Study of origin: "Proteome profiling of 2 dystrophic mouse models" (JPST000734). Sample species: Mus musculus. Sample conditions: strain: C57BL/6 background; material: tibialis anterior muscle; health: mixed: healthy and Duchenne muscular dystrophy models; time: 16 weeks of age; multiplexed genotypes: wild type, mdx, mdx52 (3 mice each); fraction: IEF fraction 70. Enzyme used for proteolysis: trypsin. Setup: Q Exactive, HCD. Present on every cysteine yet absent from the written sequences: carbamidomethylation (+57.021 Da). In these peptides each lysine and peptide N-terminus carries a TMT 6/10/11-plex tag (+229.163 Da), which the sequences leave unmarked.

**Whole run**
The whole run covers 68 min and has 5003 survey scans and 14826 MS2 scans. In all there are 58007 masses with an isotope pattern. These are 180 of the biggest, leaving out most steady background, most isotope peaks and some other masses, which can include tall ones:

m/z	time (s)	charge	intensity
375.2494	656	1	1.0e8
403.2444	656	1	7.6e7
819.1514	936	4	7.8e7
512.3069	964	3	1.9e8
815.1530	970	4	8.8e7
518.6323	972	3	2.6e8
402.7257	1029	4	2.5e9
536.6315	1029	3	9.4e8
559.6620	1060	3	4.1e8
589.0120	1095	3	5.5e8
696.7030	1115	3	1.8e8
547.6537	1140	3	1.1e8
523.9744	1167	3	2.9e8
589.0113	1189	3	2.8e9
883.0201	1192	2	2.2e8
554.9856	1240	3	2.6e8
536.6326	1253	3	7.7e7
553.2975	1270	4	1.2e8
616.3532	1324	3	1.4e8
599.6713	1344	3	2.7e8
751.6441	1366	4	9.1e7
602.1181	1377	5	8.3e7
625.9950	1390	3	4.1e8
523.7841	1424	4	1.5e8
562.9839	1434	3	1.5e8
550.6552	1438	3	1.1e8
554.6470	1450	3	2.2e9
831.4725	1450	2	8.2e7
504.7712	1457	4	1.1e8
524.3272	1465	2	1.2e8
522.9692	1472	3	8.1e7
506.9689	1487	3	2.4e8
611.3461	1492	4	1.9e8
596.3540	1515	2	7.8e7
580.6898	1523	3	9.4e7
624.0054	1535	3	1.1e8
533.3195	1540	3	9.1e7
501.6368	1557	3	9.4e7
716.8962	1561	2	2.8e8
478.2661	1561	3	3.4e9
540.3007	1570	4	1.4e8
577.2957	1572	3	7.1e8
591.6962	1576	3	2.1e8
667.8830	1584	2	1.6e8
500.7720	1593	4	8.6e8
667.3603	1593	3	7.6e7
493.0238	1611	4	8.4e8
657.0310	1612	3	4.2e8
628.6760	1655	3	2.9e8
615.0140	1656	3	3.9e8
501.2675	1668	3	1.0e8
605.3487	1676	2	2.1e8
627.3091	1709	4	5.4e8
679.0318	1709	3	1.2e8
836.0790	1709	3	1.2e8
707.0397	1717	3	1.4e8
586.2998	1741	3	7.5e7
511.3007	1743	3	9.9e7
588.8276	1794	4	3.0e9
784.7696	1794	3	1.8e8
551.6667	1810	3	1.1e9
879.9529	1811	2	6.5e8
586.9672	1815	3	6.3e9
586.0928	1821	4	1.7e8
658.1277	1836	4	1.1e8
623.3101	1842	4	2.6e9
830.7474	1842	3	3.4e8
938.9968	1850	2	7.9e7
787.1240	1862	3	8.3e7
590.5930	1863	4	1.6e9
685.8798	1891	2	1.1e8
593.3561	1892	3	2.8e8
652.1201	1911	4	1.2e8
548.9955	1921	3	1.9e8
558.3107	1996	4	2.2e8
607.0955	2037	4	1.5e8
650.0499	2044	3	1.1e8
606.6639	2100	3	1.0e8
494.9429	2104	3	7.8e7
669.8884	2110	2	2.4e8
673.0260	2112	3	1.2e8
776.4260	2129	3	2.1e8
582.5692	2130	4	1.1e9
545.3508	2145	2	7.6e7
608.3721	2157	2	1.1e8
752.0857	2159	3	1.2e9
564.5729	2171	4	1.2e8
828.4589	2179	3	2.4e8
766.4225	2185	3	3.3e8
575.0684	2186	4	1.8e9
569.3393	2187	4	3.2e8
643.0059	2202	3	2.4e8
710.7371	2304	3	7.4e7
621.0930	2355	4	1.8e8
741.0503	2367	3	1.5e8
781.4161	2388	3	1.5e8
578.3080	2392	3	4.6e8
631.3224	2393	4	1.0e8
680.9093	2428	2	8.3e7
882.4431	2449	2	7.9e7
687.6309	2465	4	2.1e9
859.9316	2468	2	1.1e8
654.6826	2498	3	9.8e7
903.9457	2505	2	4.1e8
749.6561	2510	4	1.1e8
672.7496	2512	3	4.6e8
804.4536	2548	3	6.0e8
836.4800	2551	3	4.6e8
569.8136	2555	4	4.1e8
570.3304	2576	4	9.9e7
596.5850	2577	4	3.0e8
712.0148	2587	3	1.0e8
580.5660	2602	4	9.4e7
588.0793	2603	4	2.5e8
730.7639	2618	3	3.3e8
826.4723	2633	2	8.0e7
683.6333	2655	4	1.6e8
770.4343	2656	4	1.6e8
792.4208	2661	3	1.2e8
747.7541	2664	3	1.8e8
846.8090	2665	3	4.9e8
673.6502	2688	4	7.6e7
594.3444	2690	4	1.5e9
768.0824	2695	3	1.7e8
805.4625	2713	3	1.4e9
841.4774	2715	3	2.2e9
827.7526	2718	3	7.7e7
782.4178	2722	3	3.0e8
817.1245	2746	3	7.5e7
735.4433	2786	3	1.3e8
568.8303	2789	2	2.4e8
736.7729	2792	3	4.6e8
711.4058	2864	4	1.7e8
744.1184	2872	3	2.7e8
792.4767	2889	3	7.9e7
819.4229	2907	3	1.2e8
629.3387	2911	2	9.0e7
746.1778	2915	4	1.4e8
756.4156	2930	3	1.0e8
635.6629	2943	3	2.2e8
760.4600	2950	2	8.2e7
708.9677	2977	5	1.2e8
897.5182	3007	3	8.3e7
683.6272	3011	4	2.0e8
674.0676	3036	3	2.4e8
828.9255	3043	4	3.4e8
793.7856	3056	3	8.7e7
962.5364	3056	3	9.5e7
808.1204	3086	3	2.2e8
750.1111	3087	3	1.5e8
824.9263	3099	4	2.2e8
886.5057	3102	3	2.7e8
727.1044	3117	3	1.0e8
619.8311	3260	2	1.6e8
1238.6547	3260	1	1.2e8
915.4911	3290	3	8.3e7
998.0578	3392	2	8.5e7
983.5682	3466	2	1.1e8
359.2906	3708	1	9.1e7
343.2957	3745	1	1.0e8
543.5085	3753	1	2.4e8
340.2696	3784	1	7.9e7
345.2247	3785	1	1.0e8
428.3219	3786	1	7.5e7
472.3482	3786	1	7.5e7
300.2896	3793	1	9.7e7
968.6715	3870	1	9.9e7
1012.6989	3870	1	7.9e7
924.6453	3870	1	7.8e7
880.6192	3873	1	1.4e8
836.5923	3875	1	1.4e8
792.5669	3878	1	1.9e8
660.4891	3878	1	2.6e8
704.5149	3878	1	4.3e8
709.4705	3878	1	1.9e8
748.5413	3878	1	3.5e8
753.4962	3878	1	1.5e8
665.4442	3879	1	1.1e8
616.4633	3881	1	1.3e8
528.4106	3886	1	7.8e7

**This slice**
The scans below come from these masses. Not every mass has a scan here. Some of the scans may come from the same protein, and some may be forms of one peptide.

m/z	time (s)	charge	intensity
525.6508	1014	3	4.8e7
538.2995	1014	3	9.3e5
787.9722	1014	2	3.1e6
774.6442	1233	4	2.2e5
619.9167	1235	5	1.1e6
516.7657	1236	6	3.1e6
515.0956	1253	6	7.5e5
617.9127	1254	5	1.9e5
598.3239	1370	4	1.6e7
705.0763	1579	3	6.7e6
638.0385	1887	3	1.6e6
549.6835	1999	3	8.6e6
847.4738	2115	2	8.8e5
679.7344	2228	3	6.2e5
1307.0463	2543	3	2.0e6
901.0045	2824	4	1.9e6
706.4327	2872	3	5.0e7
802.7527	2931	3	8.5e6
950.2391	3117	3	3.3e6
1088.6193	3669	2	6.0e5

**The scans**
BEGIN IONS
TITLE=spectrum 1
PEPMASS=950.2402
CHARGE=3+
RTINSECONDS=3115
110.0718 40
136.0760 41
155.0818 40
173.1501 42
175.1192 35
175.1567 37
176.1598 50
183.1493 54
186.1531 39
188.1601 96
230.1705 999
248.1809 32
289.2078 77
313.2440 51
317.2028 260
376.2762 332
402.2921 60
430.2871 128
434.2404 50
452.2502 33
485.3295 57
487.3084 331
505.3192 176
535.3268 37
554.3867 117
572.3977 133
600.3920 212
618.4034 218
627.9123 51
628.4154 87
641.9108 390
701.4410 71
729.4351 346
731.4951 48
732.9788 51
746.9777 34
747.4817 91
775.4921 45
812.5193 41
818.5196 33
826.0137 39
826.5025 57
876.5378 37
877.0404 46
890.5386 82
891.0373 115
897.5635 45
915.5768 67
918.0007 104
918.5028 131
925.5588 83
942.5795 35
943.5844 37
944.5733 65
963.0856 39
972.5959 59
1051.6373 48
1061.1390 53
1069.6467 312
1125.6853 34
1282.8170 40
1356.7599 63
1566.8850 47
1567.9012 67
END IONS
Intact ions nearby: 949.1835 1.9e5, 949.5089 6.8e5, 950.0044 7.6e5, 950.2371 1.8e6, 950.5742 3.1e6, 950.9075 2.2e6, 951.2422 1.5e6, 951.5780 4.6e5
Proposed peptide: SLGIEPVKPIGTEPGPSILEK (99%)
Assignments: [(155.08, "int. PG"), (230.17, "cleaved tag"), (289.21, "a1"), (317.20, "b1"), (376.28, "y1"), (402.29, "a2"), (430.29, "b2"), (452.25, "int. PGPSI"), (487.31, "b3"), (505.32, "y2"), (535.33, "y8^2"), (554.39, "int. PVK"), (572.40, "a4"), (600.39, "b4"), (618.40, "y3"), (641.91, "b8^2"), (701.44, "a5"), (729.44, "b5"), (746.98, "b10^2"), (775.49, "b11^2"), (818.52, "y5"), (826.01, "b12^2"), (890.54, "b13^2"), (891.04, "b13^2 iso1"), (897.56, "y6-H2O"), (915.58, "y6"), (925.56, "b7"), (944.57, "parent-NH3^3"), (972.60, "y7"), (1051.64, "y8-H2O"), (1069.65, "y8"), (1282.82, "b8"), (1356.76, "y11"), (1566.89, "y13"), (1567.90, "y13 iso1")]

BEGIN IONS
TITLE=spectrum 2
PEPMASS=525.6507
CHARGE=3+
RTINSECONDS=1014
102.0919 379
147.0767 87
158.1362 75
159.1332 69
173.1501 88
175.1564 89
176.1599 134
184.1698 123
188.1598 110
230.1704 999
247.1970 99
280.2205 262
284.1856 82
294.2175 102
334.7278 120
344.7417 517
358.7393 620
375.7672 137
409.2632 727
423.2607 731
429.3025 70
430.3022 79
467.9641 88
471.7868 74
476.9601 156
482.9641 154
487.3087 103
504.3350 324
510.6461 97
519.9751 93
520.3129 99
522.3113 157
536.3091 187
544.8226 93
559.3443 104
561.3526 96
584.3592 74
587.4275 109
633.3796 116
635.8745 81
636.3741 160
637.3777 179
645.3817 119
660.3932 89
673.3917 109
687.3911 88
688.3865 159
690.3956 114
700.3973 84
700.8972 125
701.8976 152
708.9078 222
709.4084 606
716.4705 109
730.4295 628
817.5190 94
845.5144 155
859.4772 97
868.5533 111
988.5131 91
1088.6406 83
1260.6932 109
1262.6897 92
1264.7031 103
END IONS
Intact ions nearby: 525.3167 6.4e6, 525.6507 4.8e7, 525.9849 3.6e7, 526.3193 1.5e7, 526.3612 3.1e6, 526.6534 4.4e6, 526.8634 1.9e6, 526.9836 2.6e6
Proposed peptide: KEEPEKQ (99%)
Assignments: [(147.08, "y1"), (230.17, "cleaved tag"), (294.22, "b1^2"), (358.74, "b2^2"), (423.26, "b3^2"), (471.79, "b4^2"), (487.31, "y2-NH3"), (504.34, "y2"), (519.98, "parent-NH3^3"), (520.31, "parent-NH3^3 iso1"), (536.31, "b5^2"), (584.36, "int. PEK"), (587.43, "b1"), (633.38, "y3"), (716.47, "b2"), (730.43, "y4"), (817.52, "a3"), (845.51, "b3"), (859.48, "y5"), (988.51, "y6")]

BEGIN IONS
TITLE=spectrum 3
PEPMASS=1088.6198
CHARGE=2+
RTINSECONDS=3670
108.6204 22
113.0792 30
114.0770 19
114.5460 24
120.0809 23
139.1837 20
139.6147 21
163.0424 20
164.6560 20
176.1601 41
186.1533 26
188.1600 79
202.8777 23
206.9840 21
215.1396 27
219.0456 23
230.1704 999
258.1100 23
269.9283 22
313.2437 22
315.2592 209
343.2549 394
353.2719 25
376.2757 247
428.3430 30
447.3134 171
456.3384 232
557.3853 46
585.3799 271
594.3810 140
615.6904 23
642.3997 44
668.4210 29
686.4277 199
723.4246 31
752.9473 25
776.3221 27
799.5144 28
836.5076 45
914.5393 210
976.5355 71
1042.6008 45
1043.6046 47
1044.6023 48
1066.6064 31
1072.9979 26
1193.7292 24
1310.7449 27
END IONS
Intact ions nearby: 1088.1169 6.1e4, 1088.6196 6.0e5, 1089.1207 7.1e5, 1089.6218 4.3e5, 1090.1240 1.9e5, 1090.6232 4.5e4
Proposed peptide: no peptide assigned

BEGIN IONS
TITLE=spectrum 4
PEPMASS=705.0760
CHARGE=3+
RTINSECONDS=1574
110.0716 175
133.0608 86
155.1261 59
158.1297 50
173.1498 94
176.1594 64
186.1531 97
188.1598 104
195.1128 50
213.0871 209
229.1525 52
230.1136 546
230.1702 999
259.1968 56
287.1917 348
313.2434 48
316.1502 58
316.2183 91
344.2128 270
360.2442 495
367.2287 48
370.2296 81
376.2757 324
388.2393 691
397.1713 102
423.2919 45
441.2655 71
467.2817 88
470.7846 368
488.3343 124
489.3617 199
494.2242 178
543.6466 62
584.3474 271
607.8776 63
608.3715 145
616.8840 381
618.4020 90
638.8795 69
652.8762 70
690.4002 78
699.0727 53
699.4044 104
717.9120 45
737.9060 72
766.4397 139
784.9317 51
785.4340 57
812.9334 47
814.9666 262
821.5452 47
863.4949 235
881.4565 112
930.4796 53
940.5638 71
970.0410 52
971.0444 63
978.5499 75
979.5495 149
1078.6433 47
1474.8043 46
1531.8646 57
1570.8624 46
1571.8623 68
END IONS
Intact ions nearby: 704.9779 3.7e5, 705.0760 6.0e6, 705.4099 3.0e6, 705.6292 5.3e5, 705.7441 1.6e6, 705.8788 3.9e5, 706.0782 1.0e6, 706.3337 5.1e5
Proposed peptide: GTPPPSDQEKELK (99%)
Assignments: [(195.11, "int. PP"), (230.17, "cleaved tag"), (259.20, "a1"), (287.19, "b1"), (360.24, "a2"), (370.23, "b2-H2O"), (376.28, "y1"), (388.24, "b2"), (397.17, "int. PPSD"), (467.28, "b3-H2O"), (488.33, "y4^2"), (489.36, "y2"), (494.22, "int. PPPSD"), (543.65, "y10^3"), (607.88, "y6-H2O^2"), (608.37, "y6-NH3^2"), (616.88, "y6^2"), (618.40, "y3"), (699.07, "parent-H2O^3"), (699.40, "parent-NH3^3"), (717.91, "y8^2"), (812.93, "b11^2"), (814.97, "y10^2"), (863.49, "y11^2"), (881.46, "b7"), (1531.86, "y9")]

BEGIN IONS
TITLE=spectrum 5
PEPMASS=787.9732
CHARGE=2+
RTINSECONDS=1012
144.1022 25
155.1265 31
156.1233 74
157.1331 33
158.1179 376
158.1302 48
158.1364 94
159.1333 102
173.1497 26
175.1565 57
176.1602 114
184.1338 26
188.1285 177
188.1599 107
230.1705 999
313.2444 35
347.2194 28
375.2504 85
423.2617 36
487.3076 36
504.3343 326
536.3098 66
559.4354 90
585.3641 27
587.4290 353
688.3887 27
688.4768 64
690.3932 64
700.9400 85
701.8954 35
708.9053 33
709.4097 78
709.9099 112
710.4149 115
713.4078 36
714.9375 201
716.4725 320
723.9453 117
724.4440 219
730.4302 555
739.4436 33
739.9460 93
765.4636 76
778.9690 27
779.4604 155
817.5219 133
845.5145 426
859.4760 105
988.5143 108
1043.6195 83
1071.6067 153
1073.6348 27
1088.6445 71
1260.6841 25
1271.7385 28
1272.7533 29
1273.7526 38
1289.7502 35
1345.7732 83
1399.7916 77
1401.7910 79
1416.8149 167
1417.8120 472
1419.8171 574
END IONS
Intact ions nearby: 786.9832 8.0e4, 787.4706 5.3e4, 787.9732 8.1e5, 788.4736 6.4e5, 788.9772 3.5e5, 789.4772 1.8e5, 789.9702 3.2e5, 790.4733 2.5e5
Same neutral mass as scan 2, in a different charge state and at about the same time. Shared peaks include scan 2's b1, b2, b3, b5^2, y2, y4, y5 and y6.
Proposed peptide: KEEPEKQ (90%)
Assignments: [(230.17, "cleaved tag"), (487.31, "y2-NH3"), (504.33, "y2"), (536.31, "b5^2"), (559.44, "a1"), (587.43, "b1"), (688.48, "a2"), (713.41, "y4-NH3"), (714.94, "b6^2"), (716.47, "b2"), (730.43, "y4"), (778.97, "parent-H2O^2"), (779.46, "parent-NH3^2"), (817.52, "a3"), (845.51, "b3"), (859.48, "y5"), (988.51, "y6"), (1043.62, "a5"), (1071.61, "b5")]

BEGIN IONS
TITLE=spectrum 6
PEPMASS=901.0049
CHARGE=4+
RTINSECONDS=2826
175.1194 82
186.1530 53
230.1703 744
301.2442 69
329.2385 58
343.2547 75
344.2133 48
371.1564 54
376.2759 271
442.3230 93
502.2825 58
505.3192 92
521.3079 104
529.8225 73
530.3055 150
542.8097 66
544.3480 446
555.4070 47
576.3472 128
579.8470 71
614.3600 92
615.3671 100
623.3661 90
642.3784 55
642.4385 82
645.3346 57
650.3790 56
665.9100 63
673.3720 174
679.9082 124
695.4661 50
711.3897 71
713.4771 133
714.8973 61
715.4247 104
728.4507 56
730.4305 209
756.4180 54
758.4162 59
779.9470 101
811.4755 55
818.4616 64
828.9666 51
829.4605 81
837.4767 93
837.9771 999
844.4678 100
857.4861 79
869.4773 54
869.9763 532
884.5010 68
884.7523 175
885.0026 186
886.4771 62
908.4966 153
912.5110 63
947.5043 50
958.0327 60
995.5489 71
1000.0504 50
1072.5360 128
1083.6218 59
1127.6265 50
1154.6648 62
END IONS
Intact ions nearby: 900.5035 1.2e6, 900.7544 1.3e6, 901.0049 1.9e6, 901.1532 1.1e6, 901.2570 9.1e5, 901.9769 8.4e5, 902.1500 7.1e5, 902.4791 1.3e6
Proposed peptide: LSQDKQSLAEEQVTAFVN(deam)KPSM(ox)SK picked at isotope +2 (80%); or LSQDKQSLAEEQVTAFVNKPSM(ox)SK picked at isotope +3 (5%)
Assignments (top candidate): [(230.17, "cleaved tag"), (343.25, "b1"), (376.28, "y1"), (544.35, "y6-CH4SO^2"), (576.35, "y6^2"), (579.85, "b6^2"), (614.36, "b7-H2O^2"), (623.37, "b7^2"), (673.37, "b4"), (679.91, "b8^2"), (715.42, "b9^2"), (730.43, "y5-CH4SO"), (779.95, "b10^2"), (844.47, "b11^2"), (884.50, "parent-CH4SO^4"), (884.75, "parent-CH4SO^4 iso1"), (885.00, "parent-CH4SO^4 iso2"), (908.50, "b12^2"), (958.03, "b13^2"), (1000.05, "b14-NH3^2")]

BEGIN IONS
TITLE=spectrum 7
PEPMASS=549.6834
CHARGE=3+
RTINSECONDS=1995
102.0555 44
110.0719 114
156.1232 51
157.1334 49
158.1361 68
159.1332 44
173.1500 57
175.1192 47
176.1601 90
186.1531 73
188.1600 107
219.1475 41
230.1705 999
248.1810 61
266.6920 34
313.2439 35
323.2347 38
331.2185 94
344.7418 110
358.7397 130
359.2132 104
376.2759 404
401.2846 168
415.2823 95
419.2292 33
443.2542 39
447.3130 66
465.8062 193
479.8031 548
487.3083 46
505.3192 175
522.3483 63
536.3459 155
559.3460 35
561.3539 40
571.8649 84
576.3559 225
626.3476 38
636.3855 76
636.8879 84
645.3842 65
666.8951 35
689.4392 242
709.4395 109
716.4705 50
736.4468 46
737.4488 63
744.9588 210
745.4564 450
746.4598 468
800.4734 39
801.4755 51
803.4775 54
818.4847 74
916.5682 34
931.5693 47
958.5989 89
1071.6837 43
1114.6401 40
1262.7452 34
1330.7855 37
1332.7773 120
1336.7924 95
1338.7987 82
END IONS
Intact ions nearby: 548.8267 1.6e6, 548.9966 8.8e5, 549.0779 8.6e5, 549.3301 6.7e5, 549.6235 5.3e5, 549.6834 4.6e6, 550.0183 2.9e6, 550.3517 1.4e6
Proposed peptide: EKLELAEK (99%)
Assignments: [(102.06, "Imm-E"), (230.17, "cleaved tag"), (331.22, "a1"), (358.74, "b2^2"), (359.21, "b1"), (376.28, "y1"), (415.28, "b3^2"), (479.80, "b4^2"), (487.31, "y2-H2O"), (505.32, "y2"), (536.35, "b5^2"), (571.86, "b6^2"), (576.36, "y3"), (636.39, "b7^2"), (636.89, "b7^2 iso1"), (689.44, "y4"), (716.47, "b2"), (800.47, "y5-H2O"), (818.48, "y5"), (931.57, "y6"), (958.60, "b4"), (1071.68, "b5")]

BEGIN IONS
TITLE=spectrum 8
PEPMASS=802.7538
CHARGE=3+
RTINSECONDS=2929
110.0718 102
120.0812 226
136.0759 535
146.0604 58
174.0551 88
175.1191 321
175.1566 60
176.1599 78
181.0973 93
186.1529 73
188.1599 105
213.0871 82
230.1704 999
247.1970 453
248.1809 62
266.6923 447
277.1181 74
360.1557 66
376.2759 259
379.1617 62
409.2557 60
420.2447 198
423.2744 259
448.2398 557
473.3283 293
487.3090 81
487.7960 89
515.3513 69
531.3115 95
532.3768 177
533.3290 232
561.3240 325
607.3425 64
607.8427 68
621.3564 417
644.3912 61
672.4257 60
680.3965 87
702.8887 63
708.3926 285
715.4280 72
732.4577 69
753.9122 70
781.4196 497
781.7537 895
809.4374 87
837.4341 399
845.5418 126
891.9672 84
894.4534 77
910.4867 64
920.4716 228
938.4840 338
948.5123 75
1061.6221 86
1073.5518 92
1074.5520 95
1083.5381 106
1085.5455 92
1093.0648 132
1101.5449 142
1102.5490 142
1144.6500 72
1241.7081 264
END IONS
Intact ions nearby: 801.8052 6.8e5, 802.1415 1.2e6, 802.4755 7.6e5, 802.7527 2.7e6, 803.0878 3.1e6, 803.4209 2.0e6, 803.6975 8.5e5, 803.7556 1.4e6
Proposed peptide: W(diox)LFETYPM(ox)SELAEKR (80%); or W(diox)LFETYP(ox)MSELAEKR (5%)
Assignments (top candidate): [(120.08, "Imm-F"), (136.08, "Imm-Y"), (175.12, "y1"), (230.17, "cleaved tag"), (266.69, "y2^2"), (277.12, "int. FE"), (420.24, "a1"), (423.27, "y5^2"), (448.24, "b1"), (487.31, "int. EK"), (487.80, "y6^2"), (515.35, "y2-NH3"), (531.31, "y7^2"), (532.38, "y2"), (533.33, "a2"), (561.32, "b2"), (644.39, "y3-NH3"), (680.40, "a3"), (708.39, "b3"), (715.43, "y4-NH3"), (732.46, "y4"), (781.42, "parent-CH4SO^3"), (781.75, "parent-CH4SO^3 iso1"), (809.44, "a4"), (837.43, "b4"), (845.54, "y5"), (910.49, "a5"), (920.47, "b5-H2O"), (938.48, "b5"), (1061.62, "y7"), (1073.55, "a6"), (1074.55, "a6 iso1"), (1083.54, "b6-H2O"), (1101.54, "b6"), (1102.55, "b6 iso1"), (1144.65, "y8-CH4SO"), (1241.71, "y9-CH4SO")]

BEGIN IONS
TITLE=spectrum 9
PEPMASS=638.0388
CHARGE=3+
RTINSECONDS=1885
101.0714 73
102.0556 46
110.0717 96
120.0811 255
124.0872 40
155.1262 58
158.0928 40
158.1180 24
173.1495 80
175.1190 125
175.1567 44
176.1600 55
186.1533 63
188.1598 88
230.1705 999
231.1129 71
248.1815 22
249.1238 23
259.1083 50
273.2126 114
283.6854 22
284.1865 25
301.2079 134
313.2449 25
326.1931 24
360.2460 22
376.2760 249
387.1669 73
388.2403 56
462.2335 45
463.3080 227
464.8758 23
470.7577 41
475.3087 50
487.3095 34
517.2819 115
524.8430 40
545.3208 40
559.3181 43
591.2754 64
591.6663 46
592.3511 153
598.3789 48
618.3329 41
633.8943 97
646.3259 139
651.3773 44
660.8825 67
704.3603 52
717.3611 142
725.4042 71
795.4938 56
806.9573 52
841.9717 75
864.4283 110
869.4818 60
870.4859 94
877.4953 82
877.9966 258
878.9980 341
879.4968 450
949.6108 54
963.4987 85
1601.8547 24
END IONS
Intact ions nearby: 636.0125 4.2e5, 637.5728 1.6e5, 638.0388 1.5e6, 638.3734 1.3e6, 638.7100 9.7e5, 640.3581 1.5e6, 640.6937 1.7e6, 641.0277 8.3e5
Proposed peptide: ASEEAFVKESK (99%)
Assignments: [(102.06, "Imm-E"), (120.08, "Imm-F"), (230.17, "cleaved tag"), (273.21, "a1"), (301.21, "b1"), (360.25, "a2"), (376.28, "y1"), (388.24, "b2"), (463.31, "y2"), (475.31, "y4^2"), (517.28, "b3"), (524.84, "y5^2"), (592.35, "y3"), (598.38, "y6^2"), (618.33, "a4"), (633.89, "y7^2"), (646.33, "b4"), (660.88, "b8^2"), (717.36, "b5"), (725.40, "b9^2"), (864.43, "b6"), (949.61, "y4"), (963.50, "b7")]

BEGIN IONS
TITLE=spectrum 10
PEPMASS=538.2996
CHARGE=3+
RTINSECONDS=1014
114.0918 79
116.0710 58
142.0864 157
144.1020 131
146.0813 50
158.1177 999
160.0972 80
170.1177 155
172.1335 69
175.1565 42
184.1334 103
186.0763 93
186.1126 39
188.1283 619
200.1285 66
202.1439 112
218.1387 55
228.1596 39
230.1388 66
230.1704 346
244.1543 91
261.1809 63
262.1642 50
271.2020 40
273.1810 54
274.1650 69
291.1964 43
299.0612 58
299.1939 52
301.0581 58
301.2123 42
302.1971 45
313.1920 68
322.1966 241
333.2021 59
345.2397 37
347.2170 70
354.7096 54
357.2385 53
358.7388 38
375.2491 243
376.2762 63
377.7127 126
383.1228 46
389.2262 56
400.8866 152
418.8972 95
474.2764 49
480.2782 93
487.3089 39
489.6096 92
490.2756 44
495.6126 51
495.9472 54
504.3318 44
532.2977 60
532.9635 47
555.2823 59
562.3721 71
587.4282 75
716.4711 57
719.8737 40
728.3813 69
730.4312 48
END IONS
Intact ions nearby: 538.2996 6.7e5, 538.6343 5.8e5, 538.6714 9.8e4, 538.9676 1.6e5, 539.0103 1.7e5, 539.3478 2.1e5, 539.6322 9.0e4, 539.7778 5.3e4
Proposed peptide: KEEPEKQ with a calcium ion in place of two protons (+37.947 Da); the site is not settled (25%)
Assignments: [(230.17, "cleaved tag"), (244.15, "y2-NH3^2"), (358.74, "b2^2"), (487.31, "y2-NH3"), (504.33, "y2"), (532.30, "parent-H2O^3"), (555.28, "b5^2"), (587.43, "b1"), (716.47, "b2"), (730.43, "y4")]

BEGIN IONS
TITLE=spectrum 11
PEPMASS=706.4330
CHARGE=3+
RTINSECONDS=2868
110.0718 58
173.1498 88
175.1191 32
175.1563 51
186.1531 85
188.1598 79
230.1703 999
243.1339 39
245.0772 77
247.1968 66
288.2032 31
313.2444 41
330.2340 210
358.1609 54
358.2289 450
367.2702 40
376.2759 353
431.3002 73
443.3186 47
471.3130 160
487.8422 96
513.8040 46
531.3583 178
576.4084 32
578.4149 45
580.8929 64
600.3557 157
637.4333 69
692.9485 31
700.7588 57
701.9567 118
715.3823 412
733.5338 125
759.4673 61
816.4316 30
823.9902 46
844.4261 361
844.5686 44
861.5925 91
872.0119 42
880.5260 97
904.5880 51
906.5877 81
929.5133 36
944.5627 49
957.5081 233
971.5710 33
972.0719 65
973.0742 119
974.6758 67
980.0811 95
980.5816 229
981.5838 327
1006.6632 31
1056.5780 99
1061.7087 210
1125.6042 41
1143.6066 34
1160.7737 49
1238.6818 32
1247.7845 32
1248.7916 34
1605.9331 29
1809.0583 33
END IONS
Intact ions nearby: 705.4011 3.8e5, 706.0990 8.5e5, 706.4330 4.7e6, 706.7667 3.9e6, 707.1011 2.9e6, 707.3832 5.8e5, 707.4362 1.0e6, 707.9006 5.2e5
Proposed peptide: QLEDELVSLQKK (99%)
Assignments: [(230.17, "cleaved tag"), (243.13, "int. LE"), (245.08, "int. ED"), (330.23, "a1"), (358.16, "int. LED"), (358.23, "b1"), (367.27, "y2^2"), (376.28, "y1"), (431.30, "y3^2"), (443.32, "a2"), (471.31, "b2"), (487.84, "y4^2"), (531.36, "y5^2"), (580.89, "y6^2"), (600.36, "b3"), (637.43, "y7^2"), (692.95, "y8-H2O^2"), (700.76, "parent-NH3^3"), (701.96, "y8^2"), (715.38, "b4"), (733.53, "y2"), (759.47, "y9^2"), (816.43, "a5"), (823.99, "y10^2"), (844.43, "b5"), (844.57, "y3-NH3"), (861.59, "y3"), (872.01, "y11-NH3^2"), (880.53, "y11^2"), (929.51, "a6"), (957.51, "b6"), (974.68, "y4"), (1056.58, "b7"), (1061.71, "y5"), (1125.60, "b8-H2O"), (1143.61, "b8"), (1160.77, "y6"), (1238.68, "b9-H2O")]

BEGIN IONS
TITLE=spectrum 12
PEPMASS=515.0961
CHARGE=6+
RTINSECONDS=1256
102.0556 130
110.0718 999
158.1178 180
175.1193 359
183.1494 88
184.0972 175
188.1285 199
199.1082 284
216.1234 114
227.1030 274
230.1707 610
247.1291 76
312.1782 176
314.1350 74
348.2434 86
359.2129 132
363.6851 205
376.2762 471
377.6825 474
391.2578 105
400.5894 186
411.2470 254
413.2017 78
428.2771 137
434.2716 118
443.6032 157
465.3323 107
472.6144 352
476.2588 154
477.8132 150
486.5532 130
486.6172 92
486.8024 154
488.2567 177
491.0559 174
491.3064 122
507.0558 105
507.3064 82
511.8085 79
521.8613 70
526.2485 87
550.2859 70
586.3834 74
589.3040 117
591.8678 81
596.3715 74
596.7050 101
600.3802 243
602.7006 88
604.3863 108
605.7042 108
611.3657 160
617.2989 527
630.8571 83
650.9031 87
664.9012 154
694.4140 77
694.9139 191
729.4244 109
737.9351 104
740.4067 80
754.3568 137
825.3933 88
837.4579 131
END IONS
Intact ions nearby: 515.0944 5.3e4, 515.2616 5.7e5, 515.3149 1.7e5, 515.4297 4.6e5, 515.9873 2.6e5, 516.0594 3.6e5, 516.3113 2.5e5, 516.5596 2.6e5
Proposed peptide: EEEHAPEPIVHREEEHAPESIVHR (99%)
Assignments: [(102.06, "Imm-E"), (110.07, "Imm-H"), (175.12, "y1"), (230.17, "cleaved tag"), (312.18, "y2"), (314.14, "int. PES"), (359.21, "b1"), (377.68, "b4^2"), (411.25, "y3"), (413.20, "b5^2"), (488.26, "b2"), (507.31, "y4-NH3"), (526.25, "b7^2"), (589.30, "a3"), (611.37, "y5"), (617.30, "b3"), (740.41, "y6"), (754.36, "b4"), (825.39, "b5"), (837.46, "y7")]

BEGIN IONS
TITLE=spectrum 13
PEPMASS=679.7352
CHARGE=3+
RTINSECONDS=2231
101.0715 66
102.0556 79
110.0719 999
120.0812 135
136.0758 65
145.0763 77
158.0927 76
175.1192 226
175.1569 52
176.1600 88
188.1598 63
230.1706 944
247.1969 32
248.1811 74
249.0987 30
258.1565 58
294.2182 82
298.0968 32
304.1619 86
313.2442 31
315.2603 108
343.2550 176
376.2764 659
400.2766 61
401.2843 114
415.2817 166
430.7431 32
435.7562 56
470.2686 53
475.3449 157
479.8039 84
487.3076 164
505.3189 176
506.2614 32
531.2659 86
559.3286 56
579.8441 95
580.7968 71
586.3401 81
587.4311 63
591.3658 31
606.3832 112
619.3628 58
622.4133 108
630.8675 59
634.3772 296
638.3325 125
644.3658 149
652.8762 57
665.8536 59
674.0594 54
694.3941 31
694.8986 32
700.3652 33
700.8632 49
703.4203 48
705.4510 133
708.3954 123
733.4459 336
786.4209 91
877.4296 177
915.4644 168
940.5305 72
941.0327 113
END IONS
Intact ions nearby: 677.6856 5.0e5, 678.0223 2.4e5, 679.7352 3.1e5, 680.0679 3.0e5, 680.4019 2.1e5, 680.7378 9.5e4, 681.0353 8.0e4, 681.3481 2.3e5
Proposed peptide: KLEEE(me)GEQFVK (80%); or KLEEEGE(me)QFVK (5%)
Assignments (top candidate): [(101.07, "Imm-Q"), (102.06, "Imm-E"), (120.08, "Imm-F"), (230.17, "cleaved tag"), (294.22, "b1^2"), (376.28, "y1"), (415.28, "b3^2"), (475.34, "y2"), (479.80, "b4^2"), (579.84, "b6^2"), (587.43, "b1"), (622.41, "y3"), (644.37, "b7^2"), (674.06, "parent-NH3^3"), (708.40, "b8^2"), (733.45, "y4-NH3")]

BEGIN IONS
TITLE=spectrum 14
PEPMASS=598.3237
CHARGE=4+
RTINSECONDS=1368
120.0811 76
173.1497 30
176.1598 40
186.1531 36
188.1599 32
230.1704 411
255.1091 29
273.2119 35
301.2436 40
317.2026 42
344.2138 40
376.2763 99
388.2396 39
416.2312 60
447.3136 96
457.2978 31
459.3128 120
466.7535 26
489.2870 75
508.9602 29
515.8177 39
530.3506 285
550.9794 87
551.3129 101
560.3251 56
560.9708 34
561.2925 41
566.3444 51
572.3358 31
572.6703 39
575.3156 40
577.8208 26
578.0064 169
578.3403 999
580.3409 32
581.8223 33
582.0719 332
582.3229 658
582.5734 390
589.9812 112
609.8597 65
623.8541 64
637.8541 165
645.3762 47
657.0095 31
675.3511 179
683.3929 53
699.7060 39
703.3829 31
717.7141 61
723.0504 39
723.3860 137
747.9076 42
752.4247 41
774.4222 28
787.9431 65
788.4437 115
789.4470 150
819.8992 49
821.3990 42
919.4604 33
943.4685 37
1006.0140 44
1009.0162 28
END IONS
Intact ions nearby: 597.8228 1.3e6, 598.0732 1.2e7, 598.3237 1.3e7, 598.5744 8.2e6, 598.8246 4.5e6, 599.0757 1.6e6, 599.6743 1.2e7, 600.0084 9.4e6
Proposed peptide: SATADREFSKEDM(ox)AK picked at isotope +1 (90%)
Assignments: [(120.08, "Imm-F"), (230.17, "cleaved tag"), (317.20, "b1"), (376.28, "y1"), (388.24, "b2"), (416.23, "b6^2"), (447.31, "y2"), (489.29, "b3"), (530.35, "y3-CH4SO"), (560.33, "b4"), (560.97, "b11^3"), (582.07, "parent-CH4SO^4"), (582.32, "parent-CH4SO^4 iso1"), (582.57, "parent-CH4SO^4 iso2"), (645.38, "y4-CH4SO"), (675.35, "b5"), (774.42, "y5-CH4SO"), (821.40, "y5-NH3"), (943.47, "b7-NH3")]

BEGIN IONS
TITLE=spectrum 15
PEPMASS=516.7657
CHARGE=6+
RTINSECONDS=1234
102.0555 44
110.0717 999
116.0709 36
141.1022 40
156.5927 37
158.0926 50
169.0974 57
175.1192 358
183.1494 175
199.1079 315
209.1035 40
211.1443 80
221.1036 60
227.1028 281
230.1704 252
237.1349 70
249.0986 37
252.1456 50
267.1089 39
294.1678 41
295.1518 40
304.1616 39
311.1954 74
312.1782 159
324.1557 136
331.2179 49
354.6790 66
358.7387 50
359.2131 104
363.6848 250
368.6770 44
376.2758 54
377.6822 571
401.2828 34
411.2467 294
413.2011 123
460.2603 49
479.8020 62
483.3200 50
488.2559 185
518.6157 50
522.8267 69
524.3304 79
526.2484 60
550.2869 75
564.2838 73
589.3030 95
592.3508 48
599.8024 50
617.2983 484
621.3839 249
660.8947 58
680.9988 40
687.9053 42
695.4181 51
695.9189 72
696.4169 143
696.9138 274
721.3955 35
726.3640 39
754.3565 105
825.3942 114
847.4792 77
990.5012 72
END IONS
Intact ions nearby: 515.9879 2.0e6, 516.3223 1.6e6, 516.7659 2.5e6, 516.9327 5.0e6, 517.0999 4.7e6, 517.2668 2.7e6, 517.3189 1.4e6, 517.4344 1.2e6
Proposed peptide: EEEHAPEPIVHREEEHAPEPIVHR (99%)
Assignments: [(102.06, "Imm-E"), (110.07, "Imm-H"), (141.10, "int. AP-CO"), (156.59, "y2^2"), (158.09, "y1-NH3"), (169.10, "int. AP"), (175.12, "y1"), (183.15, "int. PI-CO"), (199.11, "int. PE-CO"), (209.10, "int. HA"), (211.14, "int. PI"), (227.10, "int. PE"), (230.17, "cleaved tag"), (237.13, "int. VH"), (249.10, "int. EH-H2O"), (267.11, "int. EH"), (294.17, "y2-H2O"), (295.15, "y2-NH3"), (311.20, "y5^2"), (312.18, "y2"), (324.16, "int. PEP"), (331.22, "a1"), (359.21, "b1"), (368.68, "b4-H2O^2"), (377.68, "b4^2"), (411.25, "y3"), (413.20, "b5^2"), (460.26, "a2"), (488.26, "b2"), (524.33, "y4"), (526.25, "b7^2"), (589.30, "a3"), (617.30, "b3"), (621.38, "y5"), (681.00, "b15^3"), (726.36, "a4"), (754.36, "b4"), (825.39, "b5"), (847.48, "y7")]

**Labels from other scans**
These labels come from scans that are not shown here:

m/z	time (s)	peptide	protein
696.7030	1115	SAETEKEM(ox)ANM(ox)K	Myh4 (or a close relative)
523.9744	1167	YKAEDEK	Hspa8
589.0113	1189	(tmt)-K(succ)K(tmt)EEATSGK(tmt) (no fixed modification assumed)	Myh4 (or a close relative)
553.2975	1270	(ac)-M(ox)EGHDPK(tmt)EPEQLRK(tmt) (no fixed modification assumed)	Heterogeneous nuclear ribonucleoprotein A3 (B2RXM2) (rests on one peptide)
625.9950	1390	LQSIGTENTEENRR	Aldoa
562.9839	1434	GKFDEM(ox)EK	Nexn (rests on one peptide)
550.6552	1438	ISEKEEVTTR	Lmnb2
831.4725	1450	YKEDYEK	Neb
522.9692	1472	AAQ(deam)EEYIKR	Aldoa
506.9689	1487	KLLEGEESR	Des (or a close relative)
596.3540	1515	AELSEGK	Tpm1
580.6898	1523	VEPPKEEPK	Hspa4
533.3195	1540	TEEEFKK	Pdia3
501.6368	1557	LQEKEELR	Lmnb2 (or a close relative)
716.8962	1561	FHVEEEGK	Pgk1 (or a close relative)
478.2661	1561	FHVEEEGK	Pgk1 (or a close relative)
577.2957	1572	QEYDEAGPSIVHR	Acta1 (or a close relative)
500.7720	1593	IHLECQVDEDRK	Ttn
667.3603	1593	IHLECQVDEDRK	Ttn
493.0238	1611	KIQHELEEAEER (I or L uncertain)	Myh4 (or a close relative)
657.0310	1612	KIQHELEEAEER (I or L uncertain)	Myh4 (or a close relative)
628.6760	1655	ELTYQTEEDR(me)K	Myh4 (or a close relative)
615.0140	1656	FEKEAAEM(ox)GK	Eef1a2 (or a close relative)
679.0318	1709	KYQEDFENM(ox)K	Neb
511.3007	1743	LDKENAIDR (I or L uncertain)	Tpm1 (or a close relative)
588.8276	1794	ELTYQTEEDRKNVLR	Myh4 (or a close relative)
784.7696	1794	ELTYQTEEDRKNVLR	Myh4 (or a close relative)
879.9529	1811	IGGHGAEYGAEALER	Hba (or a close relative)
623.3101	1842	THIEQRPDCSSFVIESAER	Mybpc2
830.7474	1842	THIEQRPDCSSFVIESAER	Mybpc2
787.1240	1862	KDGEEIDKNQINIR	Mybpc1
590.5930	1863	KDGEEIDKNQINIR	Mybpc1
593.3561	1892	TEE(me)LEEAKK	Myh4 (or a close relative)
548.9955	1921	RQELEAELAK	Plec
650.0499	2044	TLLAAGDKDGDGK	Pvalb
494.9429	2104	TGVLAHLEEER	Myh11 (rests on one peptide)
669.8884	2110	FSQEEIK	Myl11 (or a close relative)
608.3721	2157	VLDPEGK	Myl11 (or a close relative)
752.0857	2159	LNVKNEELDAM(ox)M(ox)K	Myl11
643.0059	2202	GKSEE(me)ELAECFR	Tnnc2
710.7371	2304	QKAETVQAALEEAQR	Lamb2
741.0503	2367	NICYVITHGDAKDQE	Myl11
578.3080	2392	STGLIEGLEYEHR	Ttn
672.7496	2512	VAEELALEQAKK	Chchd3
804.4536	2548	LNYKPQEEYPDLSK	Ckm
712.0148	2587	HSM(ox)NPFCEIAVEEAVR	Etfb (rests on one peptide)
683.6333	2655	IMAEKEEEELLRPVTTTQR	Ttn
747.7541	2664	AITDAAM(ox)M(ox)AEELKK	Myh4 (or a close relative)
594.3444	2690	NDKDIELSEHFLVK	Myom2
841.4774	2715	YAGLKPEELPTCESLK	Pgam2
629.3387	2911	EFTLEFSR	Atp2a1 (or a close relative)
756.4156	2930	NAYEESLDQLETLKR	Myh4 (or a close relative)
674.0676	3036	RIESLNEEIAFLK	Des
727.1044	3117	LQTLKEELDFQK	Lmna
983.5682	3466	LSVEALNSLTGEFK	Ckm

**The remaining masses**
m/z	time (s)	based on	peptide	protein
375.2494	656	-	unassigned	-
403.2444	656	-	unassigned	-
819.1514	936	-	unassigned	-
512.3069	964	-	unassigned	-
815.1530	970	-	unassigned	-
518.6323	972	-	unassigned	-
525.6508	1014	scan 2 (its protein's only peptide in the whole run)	KEEPEKQ	Iscu (rests on one peptide)
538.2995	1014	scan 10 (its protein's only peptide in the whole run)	KEEPEKQ plus a calcium ion in place of two protons (+37.947 Da), site not determined (only a guess)	Iscu, if the peptide is right (rests on one peptide)
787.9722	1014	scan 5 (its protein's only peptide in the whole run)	KEEPEKQ	Iscu (rests on one peptide)
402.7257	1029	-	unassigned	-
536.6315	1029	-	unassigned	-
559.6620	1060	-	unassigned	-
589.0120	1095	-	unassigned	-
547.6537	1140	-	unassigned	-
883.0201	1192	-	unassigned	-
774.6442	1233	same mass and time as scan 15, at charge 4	EEEHAPEPIVHREEEHAPEPIVHR	Cmya5
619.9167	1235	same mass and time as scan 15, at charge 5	EEEHAPEPIVHREEEHAPEPIVHR	Cmya5
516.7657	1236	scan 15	EEEHAPEPIVHREEEHAPEPIVHR	Cmya5
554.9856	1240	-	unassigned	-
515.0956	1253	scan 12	EEEHAPEPIVHREEEHAPESIVHR	Cmya5
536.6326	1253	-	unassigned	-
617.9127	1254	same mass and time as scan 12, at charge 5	EEEHAPEPIVHREEEHAPESIVHR	Cmya5
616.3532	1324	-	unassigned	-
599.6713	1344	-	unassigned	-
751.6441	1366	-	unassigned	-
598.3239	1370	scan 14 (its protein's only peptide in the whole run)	SATADREFSKEDM(ox)AK picked at isotope +1	Pank4 (rests on one peptide)
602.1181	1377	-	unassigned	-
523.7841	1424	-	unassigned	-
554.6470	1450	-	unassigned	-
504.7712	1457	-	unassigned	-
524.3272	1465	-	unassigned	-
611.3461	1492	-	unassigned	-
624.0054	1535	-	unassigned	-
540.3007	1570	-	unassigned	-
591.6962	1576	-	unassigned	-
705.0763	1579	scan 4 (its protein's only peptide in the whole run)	GTPPPSDQEKELK	Lactb (rests on one peptide)
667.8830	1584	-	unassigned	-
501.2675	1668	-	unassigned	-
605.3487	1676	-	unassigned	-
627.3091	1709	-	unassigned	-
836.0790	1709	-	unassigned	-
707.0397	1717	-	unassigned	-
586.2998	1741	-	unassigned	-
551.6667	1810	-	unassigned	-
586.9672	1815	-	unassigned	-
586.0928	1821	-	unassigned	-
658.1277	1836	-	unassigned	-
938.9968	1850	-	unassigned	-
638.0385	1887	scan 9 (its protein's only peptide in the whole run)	ASEEAFVKESK	Cltb (or a close relative) (rests on one peptide)
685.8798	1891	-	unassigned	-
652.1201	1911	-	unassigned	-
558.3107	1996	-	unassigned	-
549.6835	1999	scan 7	EKLELAEK	Tpm1 (or a close relative)
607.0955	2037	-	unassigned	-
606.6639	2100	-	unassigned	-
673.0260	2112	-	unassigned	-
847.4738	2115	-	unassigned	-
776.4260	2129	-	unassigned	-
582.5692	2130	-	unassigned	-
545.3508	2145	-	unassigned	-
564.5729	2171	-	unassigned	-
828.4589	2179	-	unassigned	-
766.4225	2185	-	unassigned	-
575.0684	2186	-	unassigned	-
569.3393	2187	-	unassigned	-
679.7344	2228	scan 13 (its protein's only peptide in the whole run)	KLEEE(me)GEQFVK (site uncertain)	Scp2 (rests on one peptide)
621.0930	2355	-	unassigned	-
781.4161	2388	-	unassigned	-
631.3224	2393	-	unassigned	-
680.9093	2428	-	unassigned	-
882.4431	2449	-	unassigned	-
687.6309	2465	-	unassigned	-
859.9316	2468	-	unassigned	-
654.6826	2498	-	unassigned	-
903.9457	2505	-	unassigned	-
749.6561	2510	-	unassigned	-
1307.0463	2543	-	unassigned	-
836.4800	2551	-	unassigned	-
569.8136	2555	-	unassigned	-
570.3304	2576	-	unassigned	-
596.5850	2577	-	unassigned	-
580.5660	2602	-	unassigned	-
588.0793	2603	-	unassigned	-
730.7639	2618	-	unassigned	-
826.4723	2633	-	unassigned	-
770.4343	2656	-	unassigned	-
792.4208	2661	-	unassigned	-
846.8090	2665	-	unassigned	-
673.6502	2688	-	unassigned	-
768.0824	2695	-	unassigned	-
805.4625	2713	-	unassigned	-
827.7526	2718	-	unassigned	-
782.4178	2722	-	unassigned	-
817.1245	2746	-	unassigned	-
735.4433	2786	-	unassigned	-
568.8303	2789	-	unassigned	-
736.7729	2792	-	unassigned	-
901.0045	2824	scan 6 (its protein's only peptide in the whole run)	LSQDKQSLAEEQVTAFVN(deam)KPSM(ox)SK picked at isotope +2 (uncertain)	Jph1 (rests on one peptide)
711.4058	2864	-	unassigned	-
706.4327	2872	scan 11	QLEDELVSLQKK	Tpm1
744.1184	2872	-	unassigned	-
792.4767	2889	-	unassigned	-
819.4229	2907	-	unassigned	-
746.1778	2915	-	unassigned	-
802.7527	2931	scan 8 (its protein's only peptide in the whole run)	W(diox)LFETYPM(ox)SELAEKR (site uncertain)	Xirp1 (rests on one peptide)
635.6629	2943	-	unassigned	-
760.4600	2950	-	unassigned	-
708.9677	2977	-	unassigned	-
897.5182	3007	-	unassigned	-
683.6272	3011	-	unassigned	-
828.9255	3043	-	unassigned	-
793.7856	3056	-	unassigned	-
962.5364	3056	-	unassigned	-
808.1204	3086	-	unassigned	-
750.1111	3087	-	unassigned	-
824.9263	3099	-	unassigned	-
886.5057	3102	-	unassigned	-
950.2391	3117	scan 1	SLGIEPVKPIGTEPGPSILEK	Cmya5
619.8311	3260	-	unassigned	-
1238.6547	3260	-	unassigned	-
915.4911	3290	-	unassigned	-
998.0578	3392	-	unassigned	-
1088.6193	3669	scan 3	unassigned	-
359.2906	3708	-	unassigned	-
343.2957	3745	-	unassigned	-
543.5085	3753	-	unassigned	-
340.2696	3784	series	probably a PEG-type polymer or detergent, in a series 44.026 Da apart in neutral mass	-
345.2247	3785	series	probably a PEG-type polymer or detergent, in a series 44.026 Da apart in neutral mass	-
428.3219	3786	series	probably a PEG-type polymer or detergent, in a series 44.026 Da apart in neutral mass	-
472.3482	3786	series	probably a PEG-type polymer or detergent, in a series 44.026 Da apart in neutral mass	-
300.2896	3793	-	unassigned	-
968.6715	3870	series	probably a PEG-type polymer or detergent, in a series 44.026 Da apart in neutral mass	-
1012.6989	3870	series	probably a PEG-type polymer or detergent, in a series 44.026 Da apart in neutral mass	-
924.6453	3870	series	probably a PEG-type polymer or detergent, in a series 44.026 Da apart in neutral mass	-
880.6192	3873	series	probably a PEG-type polymer or detergent, in a series 44.026 Da apart in neutral mass	-
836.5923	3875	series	probably a PEG-type polymer or detergent, in a series 44.026 Da apart in neutral mass	-
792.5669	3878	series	probably a PEG-type polymer or detergent, in a series 44.026 Da apart in neutral mass	-
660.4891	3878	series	probably a PEG-type polymer or detergent, in a series 44.026 Da apart in neutral mass	-
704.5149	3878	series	probably a PEG-type polymer or detergent, in a series 44.026 Da apart in neutral mass	-
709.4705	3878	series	probably a PEG-type polymer or detergent, in a series 44.026 Da apart in neutral mass	-
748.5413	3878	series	probably a PEG-type polymer or detergent, in a series 44.026 Da apart in neutral mass	-
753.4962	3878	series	probably a PEG-type polymer or detergent, in a series 44.026 Da apart in neutral mass	-
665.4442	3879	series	probably a PEG-type polymer or detergent, in a series 44.026 Da apart in neutral mass	-
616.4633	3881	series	probably a PEG-type polymer or detergent, in a series 44.026 Da apart in neutral mass	-
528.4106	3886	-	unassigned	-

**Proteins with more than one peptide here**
- Scans 1, 12 and 15: 3 peptides of Cardiomyopathy-associated protein 5 (Cmya5, E9QLJ0). These scans cover residues 483-530 and 1642-1662 of its 3676 residues.
- Scans 7 and 11: 2 peptides of Tropomyosin alpha-1 chain (Tpm1, P58771). These scans cover residues 38-49 and 69-76 of its 284 residues. 1 of the peptides could also come from a close relative.